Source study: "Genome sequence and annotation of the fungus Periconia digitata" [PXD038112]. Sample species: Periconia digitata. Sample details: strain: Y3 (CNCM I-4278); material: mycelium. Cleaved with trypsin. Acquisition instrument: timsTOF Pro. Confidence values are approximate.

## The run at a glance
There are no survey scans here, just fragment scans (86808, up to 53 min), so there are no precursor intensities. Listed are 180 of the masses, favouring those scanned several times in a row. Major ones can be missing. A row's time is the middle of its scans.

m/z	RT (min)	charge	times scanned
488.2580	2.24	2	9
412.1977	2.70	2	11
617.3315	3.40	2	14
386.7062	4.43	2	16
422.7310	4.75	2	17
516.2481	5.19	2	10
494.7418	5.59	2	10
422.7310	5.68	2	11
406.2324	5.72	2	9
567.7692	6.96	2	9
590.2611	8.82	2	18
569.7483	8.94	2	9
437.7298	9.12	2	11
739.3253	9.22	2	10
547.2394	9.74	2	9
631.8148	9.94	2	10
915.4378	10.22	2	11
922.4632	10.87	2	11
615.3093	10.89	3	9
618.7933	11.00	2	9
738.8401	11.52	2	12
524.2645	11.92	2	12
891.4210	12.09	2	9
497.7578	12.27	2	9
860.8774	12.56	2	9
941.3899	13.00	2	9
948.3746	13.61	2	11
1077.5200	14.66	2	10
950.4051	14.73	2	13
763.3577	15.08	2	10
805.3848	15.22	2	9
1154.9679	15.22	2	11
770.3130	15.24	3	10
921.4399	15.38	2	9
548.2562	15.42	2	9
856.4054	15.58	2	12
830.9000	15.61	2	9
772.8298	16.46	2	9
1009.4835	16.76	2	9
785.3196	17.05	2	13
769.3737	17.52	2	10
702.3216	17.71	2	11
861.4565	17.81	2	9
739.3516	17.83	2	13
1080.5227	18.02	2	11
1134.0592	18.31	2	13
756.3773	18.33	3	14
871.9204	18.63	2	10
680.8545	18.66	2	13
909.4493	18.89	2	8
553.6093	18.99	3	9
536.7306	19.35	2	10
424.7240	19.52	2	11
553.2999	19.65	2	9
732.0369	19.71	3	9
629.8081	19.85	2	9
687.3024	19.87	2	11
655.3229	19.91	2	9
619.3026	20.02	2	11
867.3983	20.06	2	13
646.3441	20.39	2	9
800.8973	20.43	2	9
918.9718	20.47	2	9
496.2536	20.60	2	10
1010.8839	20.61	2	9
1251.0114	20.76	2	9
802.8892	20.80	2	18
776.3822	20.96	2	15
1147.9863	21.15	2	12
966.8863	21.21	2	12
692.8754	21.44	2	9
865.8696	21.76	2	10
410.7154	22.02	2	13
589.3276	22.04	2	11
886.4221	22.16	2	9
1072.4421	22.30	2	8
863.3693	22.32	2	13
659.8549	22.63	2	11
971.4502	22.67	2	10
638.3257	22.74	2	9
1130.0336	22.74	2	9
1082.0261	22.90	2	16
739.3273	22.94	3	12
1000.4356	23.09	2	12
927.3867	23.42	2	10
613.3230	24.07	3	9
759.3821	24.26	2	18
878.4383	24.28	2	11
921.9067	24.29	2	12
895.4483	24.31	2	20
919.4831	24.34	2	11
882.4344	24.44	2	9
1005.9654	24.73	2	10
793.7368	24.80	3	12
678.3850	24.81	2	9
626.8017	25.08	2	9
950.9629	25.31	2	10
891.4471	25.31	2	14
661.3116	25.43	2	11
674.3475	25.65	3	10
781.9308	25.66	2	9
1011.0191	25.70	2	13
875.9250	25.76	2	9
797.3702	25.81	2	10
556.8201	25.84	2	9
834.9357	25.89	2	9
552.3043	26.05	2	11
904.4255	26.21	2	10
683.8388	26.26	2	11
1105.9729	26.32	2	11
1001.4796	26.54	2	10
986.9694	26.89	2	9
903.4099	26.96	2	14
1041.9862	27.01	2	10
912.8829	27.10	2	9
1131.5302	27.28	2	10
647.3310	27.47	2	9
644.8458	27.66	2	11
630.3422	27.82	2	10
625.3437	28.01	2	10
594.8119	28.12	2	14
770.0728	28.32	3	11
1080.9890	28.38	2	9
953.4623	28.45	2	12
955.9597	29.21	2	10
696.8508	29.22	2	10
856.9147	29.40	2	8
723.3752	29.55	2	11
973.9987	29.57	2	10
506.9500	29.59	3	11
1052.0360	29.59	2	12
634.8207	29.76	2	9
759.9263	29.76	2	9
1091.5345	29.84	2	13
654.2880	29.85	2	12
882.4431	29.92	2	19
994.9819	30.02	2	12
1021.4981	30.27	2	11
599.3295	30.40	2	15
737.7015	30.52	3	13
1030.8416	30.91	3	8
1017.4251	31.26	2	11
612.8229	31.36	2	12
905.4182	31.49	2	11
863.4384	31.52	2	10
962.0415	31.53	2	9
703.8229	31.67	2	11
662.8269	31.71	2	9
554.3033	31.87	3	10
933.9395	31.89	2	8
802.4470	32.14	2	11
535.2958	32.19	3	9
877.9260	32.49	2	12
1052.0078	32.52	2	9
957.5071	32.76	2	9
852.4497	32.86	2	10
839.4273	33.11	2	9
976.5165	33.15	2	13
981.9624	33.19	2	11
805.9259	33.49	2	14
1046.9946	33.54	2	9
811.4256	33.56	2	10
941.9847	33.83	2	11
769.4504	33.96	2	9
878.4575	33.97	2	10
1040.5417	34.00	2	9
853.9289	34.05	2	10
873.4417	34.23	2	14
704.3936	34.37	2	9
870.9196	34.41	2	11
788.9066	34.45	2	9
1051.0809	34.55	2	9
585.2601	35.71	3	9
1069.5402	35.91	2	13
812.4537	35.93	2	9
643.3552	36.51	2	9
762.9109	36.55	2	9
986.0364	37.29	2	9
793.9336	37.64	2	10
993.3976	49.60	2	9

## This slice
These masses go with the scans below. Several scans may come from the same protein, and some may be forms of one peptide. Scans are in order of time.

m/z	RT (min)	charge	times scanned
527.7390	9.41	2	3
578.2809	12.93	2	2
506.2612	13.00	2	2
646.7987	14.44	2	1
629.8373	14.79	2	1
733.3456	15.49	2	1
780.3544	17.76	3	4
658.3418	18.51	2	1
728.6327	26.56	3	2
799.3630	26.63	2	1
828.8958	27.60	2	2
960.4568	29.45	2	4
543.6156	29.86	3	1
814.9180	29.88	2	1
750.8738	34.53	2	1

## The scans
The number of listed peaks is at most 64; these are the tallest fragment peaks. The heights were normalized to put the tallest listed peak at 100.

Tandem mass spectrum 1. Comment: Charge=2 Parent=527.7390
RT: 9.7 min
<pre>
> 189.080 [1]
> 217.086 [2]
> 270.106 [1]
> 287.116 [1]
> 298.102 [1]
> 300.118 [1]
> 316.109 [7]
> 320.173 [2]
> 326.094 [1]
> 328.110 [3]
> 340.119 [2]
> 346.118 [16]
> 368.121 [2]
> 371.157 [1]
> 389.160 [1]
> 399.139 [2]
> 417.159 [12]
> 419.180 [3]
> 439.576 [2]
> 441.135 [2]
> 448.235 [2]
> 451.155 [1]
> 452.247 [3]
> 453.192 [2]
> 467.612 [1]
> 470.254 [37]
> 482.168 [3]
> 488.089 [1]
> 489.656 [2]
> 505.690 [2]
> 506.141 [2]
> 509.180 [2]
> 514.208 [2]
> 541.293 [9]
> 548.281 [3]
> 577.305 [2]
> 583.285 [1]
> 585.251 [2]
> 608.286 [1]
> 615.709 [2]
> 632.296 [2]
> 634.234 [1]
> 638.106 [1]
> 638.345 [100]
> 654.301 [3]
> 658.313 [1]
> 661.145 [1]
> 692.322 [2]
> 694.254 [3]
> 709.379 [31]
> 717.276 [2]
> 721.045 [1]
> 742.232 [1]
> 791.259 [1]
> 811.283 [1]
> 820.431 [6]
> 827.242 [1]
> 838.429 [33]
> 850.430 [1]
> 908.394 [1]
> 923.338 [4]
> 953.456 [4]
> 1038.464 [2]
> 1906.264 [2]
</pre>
Annotated peaks: no ion series assigned
Proposed peptide: not identified
Seems to contain ions of: TDEAPAPPEK, charge 2, m/z 527.75; its peaks: b4 417.159, b6 585.251, y8 838.429, b9 908.394, y9 953.456

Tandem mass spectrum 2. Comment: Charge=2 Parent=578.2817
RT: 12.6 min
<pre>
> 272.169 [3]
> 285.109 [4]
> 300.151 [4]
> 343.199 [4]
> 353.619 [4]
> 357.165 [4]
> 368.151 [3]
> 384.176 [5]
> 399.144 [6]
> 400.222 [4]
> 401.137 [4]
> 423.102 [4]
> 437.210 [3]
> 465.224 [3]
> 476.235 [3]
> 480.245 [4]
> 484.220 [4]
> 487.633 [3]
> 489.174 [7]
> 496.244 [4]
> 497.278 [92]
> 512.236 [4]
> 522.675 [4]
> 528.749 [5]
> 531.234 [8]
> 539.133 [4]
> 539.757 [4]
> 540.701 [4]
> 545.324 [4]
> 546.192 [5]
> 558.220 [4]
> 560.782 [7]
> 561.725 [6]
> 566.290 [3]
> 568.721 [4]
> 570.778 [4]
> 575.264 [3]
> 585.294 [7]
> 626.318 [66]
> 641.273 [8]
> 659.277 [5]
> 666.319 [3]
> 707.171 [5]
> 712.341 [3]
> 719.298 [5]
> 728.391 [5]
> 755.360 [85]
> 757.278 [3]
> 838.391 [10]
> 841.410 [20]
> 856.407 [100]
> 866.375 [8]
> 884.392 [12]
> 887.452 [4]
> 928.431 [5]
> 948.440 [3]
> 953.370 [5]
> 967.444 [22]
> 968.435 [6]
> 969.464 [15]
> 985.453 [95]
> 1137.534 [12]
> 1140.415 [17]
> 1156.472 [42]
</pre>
Annotated peaks: y2 272.169, b3 300.151, y4 400.222, y5-NH3 480.245, y9-H2O^2 484.220, internal ETEE 489.174, y5 497.278, b5-H2O 512.236, y6 626.318, b6-H2O 641.273, b6 659.277, y7 755.360, y8-H2O 838.391, y8 856.407, b9-H2O 866.375, b9 884.392, y9-H2O 967.444, y9 985.453
Proposed peptide: GIETEEPGAPR - high, 99%

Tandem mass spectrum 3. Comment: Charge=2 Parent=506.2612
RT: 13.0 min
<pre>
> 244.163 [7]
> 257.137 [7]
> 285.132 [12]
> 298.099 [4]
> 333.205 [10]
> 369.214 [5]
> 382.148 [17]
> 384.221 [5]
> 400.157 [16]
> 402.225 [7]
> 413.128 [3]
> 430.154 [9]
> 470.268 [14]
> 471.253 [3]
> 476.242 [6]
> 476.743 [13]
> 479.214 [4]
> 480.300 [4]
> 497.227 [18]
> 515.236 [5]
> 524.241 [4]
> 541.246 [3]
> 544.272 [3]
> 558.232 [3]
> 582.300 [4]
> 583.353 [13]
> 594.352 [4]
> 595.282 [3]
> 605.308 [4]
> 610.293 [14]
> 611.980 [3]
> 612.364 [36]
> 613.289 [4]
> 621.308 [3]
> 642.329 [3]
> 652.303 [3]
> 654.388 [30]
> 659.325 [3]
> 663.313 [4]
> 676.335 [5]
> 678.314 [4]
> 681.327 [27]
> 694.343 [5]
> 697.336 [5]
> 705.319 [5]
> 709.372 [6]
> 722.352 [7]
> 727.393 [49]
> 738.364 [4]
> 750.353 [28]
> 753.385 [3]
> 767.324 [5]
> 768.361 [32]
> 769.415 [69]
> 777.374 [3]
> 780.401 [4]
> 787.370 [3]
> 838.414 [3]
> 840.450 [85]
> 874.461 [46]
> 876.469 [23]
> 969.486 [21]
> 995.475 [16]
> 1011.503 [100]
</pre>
Annotated peaks: y2 244.163, a2 257.137, b2 285.132, b3-H2O 382.148, y4-H2O 384.221, b3 400.157, a5 582.300, y6-H2O 594.352, b5 610.293, y6 612.364, b6-H2O 663.313, b6 681.327, y7 727.393, b7-H2O 750.353, b7 768.361, y8 874.461
Proposed peptide: HFDPIASPK - high, 99%

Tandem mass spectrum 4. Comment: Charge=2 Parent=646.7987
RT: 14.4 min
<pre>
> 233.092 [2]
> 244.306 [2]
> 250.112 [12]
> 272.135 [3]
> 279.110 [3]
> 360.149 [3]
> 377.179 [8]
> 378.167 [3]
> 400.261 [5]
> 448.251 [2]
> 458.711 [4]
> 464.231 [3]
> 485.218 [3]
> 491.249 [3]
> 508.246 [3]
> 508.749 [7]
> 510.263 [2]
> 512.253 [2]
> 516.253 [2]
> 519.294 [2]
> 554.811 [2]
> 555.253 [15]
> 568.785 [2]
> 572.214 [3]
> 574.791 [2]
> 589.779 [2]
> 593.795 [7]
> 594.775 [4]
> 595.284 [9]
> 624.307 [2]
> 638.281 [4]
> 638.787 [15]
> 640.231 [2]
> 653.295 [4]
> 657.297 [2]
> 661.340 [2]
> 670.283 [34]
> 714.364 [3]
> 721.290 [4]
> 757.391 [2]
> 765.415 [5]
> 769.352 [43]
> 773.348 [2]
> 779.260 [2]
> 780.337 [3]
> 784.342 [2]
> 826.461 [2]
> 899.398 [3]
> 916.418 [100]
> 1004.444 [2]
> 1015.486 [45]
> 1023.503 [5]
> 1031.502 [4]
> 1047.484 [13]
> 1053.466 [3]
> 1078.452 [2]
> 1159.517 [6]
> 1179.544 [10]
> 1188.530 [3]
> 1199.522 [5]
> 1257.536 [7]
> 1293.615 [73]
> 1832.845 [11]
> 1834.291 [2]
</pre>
Annotated peaks: y2-NH3 272.135, b3-NH3 360.149, b3 377.179, y7^2 458.711, y8^2 508.246, y4 555.253, y9^2 589.779, precursor-NH3^2 638.281, y5 670.283, y6 769.352, y7-NH3 899.398, y7 916.418, b8 1004.444, y8 1015.486
Proposed peptide: NYVFVDEHNR - high, 99%

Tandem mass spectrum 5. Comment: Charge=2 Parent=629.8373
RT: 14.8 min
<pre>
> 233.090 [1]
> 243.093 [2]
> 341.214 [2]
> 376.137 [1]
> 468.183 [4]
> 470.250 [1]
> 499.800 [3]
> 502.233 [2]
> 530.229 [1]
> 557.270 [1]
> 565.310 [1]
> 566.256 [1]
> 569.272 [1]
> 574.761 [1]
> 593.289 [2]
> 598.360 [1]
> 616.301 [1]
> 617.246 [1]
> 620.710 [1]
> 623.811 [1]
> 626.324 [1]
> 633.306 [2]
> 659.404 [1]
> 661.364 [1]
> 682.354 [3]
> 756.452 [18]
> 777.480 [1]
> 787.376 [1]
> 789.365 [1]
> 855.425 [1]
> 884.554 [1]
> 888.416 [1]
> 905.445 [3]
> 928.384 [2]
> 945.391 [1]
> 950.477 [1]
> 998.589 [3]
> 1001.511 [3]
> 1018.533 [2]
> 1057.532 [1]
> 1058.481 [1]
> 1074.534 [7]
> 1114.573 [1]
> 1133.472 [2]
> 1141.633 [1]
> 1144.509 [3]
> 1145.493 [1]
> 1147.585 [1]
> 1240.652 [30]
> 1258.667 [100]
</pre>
Annotated peaks: a2 233.090, y9^2 499.800, y10^2 565.310, y6 659.404, y7 756.452, y8 884.554, y9 998.589, precursor 1258.667
Proposed peptide: EMNKPSIAQLK - fairly high, 90%

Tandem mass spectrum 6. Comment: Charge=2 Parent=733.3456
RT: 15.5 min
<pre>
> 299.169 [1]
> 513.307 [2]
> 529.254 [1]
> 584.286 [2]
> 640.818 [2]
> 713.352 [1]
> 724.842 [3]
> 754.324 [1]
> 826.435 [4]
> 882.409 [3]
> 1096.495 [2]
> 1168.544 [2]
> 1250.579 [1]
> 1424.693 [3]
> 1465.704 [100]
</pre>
Annotated peaks: b3 299.169, y10^2 584.286, y11^2 640.818, precursor-NH3^2 724.842, y6 754.324, y7 882.409, y9 1096.495, precursor 1465.704
Proposed peptide: ANLADVKEEYEGK - fairly high, 90%

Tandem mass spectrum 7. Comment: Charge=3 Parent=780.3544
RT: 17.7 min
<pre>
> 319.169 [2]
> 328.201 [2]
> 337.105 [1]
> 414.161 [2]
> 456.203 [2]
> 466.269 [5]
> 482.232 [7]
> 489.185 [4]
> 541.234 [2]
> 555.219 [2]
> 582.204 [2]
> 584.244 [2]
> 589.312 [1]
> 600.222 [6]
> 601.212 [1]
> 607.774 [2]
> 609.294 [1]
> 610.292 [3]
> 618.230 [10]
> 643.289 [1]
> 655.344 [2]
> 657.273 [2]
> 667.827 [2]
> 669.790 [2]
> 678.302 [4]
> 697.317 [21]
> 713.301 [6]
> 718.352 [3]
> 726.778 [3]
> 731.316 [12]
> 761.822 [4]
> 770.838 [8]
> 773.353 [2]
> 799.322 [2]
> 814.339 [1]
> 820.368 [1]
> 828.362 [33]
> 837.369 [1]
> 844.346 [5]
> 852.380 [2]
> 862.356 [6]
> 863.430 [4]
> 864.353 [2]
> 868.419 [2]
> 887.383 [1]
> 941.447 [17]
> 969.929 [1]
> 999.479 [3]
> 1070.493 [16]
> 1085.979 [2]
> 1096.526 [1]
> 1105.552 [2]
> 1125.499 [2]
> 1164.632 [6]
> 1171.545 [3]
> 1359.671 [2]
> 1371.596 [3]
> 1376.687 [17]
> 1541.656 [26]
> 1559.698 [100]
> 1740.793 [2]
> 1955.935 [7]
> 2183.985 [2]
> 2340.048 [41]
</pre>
Annotated peaks: no ion series assigned
Proposed peptide: no peptide assigned
Seems to contain ions of: ADSNTEIMSQYGSR, charge 2, m/z 779.84; its peaks: y4 482.232, y5 610.292, b7 731.316, y7 828.362, b8 862.356, y8 941.447, y9 1070.493, y10 1171.545

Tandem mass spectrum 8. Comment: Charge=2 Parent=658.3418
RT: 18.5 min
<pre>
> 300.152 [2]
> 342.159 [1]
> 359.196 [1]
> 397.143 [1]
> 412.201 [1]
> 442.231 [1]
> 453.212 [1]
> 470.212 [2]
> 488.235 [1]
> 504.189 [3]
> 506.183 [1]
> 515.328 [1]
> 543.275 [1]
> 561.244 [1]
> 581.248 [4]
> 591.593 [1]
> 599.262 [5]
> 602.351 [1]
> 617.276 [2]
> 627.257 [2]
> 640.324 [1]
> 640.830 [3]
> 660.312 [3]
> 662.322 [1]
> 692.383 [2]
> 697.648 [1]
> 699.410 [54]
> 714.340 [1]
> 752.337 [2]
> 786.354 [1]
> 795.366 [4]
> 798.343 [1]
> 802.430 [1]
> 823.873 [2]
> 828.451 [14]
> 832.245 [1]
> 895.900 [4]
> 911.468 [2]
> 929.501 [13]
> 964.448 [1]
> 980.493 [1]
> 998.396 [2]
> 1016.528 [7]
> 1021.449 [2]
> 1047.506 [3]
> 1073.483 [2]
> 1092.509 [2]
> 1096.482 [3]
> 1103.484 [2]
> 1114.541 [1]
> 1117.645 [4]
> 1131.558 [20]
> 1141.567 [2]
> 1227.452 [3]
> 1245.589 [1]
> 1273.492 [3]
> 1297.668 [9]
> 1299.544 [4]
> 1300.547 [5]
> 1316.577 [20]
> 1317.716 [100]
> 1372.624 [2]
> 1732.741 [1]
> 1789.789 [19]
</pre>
Annotated peaks: b3 300.152, b5 488.235, y4 515.328, b6-H2O 599.262, y5 602.351, b6 617.276, y6 699.410, y7 828.451, y8 929.501, y9 1016.528, y10-NH3 1114.541, y10 1131.558, b11 1141.567
Proposed peptide: AIDSTEPSQVIR - high, 99%

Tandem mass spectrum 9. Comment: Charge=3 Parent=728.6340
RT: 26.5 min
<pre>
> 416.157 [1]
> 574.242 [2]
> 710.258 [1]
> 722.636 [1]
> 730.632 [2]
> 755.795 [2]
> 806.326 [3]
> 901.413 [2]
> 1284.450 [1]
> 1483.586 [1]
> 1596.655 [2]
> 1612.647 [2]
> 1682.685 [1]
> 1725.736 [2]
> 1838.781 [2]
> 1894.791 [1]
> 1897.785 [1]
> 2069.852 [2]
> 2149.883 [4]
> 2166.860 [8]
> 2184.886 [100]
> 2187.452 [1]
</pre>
Annotated peaks: no ion series assigned
Proposed peptide: not identified

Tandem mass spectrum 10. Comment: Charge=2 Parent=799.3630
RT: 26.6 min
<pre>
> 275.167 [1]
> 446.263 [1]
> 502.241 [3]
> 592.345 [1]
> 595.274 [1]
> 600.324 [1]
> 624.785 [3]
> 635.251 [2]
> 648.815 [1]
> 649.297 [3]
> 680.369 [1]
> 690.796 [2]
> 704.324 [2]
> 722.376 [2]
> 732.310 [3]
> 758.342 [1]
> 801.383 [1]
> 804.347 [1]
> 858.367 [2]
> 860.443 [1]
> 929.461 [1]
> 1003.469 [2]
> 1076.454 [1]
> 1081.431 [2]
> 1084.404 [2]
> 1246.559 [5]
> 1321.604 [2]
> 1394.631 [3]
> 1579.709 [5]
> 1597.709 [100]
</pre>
Annotated peaks: y9^2 502.241, y11^2 595.274, b13^2 690.796, b7 732.310, y9 1003.469, b10 1081.431, y12 1246.559, precursor 1597.709
Proposed peptide: GFFGGEHAYDLDAAK - fairly high, 90%

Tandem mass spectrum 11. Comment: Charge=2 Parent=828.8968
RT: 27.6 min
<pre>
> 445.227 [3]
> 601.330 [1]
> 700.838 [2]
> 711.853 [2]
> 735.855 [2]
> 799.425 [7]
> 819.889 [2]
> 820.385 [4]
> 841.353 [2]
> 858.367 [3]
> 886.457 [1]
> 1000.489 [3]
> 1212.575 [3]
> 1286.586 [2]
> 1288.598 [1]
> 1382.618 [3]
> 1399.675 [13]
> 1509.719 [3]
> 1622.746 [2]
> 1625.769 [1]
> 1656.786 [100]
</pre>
Annotated peaks: y4 445.227, y5 601.330, b13^2 711.853, y14^2 735.855, y7 799.425, precursor-H2O^2 819.889, precursor-NH3^2 820.385, b8-NH3 841.353, b8 858.367, y8 886.457, y9 1000.489, b11 1212.575, y12 1286.586, y13 1399.675, b14 1509.719, precursor 1656.786
Proposed peptide: WALGNDNSPTRPLSE - high, 99%

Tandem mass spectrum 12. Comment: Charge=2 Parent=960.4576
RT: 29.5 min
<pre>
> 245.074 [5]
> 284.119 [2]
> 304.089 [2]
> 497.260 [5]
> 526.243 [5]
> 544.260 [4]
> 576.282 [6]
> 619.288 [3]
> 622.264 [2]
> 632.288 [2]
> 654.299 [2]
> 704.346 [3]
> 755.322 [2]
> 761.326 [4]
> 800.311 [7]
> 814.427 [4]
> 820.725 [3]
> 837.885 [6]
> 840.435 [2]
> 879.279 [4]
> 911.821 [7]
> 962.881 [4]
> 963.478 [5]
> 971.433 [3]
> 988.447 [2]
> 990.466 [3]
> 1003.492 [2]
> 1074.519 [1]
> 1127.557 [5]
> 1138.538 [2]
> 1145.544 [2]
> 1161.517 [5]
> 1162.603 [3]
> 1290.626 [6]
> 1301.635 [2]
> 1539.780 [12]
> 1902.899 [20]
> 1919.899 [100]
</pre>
Annotated peaks: no ion series assigned
Proposed peptide: no confident match

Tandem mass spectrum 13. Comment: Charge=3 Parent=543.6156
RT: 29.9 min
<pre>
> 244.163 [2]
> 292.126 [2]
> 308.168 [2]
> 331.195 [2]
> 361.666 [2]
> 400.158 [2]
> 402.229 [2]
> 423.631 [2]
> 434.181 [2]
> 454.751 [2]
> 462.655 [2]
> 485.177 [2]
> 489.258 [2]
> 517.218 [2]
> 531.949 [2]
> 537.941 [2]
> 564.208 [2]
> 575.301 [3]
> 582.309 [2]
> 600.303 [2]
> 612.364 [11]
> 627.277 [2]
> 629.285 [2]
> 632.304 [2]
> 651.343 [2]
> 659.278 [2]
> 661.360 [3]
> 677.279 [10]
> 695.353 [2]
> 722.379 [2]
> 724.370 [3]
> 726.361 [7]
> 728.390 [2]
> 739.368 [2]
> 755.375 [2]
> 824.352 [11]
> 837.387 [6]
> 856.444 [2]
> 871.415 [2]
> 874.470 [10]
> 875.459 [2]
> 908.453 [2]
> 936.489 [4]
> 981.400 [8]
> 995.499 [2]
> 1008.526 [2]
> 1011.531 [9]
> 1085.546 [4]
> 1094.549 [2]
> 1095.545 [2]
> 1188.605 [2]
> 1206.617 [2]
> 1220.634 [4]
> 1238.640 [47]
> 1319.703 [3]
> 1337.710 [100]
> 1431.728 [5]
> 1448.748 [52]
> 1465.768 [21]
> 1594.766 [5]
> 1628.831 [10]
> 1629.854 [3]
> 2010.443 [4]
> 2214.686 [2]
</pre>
Annotated peaks: y2 244.163, b2 292.126, internal GLH 308.168, y3 331.195, internal HFD 400.158, y4 402.229, y14^3 489.258, precursor-NH3^3 537.941, y11-H2O^2 582.309, b6-H2O 600.303, y6 612.364, b7 755.375, y8-H2O 856.444, y12-H2O 1220.634, y12 1238.640, y13-H2O 1319.703, y13 1337.710, y14-NH3 1448.748, y14 1465.768, precursor 1628.831
Proposed peptide: YQVGGLHFDPIASPK - high, 99%

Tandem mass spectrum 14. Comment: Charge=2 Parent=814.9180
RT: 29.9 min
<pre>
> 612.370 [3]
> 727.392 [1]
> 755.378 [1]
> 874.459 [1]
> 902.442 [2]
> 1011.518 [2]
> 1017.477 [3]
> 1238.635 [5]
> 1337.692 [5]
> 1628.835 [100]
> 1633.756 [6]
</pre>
The same neutral mass as scan 13, at another charge and at about the same time. Shared peaks include that scan's b7, y6 and y12.
Annotated peaks: y6 612.370, y7 727.392, b7 755.378, y8 874.459, b8 902.442, y9 1011.518, b9 1017.477, y12 1238.635, precursor 1628.835
Proposed peptide: YQVGGLHFDPIASPK - fairly high, 90%

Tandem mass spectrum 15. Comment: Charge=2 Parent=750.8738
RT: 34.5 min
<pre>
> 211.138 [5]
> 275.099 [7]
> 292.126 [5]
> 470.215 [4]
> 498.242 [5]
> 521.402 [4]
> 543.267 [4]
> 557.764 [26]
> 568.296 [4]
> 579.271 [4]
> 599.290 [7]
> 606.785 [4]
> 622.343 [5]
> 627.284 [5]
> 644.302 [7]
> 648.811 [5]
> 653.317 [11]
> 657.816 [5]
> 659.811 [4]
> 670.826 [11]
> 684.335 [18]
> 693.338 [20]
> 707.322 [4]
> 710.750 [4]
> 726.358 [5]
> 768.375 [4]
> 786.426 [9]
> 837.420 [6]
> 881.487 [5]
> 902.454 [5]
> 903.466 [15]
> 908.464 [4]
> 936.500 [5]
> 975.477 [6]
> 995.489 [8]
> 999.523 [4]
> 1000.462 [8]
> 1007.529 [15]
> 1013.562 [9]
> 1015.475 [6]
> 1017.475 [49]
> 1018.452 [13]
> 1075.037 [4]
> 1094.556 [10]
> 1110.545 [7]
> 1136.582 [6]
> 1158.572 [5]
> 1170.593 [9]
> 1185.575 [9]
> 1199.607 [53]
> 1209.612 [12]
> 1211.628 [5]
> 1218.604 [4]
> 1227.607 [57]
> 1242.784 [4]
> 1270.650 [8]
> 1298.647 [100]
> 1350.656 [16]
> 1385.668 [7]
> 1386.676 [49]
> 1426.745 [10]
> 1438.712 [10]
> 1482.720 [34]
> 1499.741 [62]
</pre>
Against scan 13, this peptide measures about 128.09 Da lighter. Shared peaks include scan 13's b2. Shifted by that mass: that scan's y12 to 1110.545 (y11 here), y13 to 1209.612 (y12 here).
Annotated peaks: b2-NH3 275.099, b2 292.126, b10^2 557.764, b13-H2O^2 684.335, b13^2 693.338, b9 1017.475, y11 1110.545, a11 1199.607, y12 1209.612, b11 1227.607, a12 1270.650, b12 1298.647, b13 1385.668
Proposed peptide: YQVGGLHFDPIASP - high, 99%

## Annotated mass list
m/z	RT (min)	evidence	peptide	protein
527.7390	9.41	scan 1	unknown	-
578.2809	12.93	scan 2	GIETEEPGAPR	PSP proline-rich domain-containing protein (A0A9W4UA29)
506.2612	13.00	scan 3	HFDPIASPK	Peptidase A1 domain-containing protein (A0A9W4U7X2)
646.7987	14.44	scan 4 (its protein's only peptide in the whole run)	NYVFVDEHNR	Zn(2)-C6 fungal-type domain-containing protein (A0A9W4UBZ5) (rests on one peptide)
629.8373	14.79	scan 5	EMNKPSIAQLK	PSP proline-rich domain-containing protein (A0A9W4UA29)
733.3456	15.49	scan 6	ANLADVKEEYEGK	Peptidase A1 domain-containing protein (A0A9W4U7X2)
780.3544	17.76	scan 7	unknown	-
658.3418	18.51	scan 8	AIDSTEPSQVIR	E3 ubiquitin-protein ligase PEP5 (A0A9W4UF98)
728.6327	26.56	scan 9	unknown	-
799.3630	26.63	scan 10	GFFGGEHAYDLDAAK	PSP proline-rich domain-containing protein (A0A9W4UA29)
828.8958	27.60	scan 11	WALGNDNSPTRPLSE	Peptidase A1 domain-containing protein (A0A9W4U7X2)
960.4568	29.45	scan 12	unknown	-
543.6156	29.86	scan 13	YQVGGLHFDPIASPK	Peptidase A1 domain-containing protein (A0A9W4U7X2)
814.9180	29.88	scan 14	YQVGGLHFDPIASPK	Peptidase A1 domain-containing protein (A0A9W4U7X2)
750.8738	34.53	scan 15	YQVGGLHFDPIASP	Peptidase A1 domain-containing protein (A0A9W4U7X2)

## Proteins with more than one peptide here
- Scans 2, 5 and 10: 3 peptides of PSP proline-rich domain-containing protein (PDIGIT_LOCUS4204, A0A9W4UA29). These scans cover residues 132-142, 452-462 and 477-491 of its 569 residues.
- Scans 3, 6, 11, 13, 14 and 15: 5 peptides of Peptidase A1 domain-containing protein (PDIGIT_LOCUS2820, A0A9W4U7X2). These scans cover residues 588-602, 627-639 and 678-692 of its 692 residues.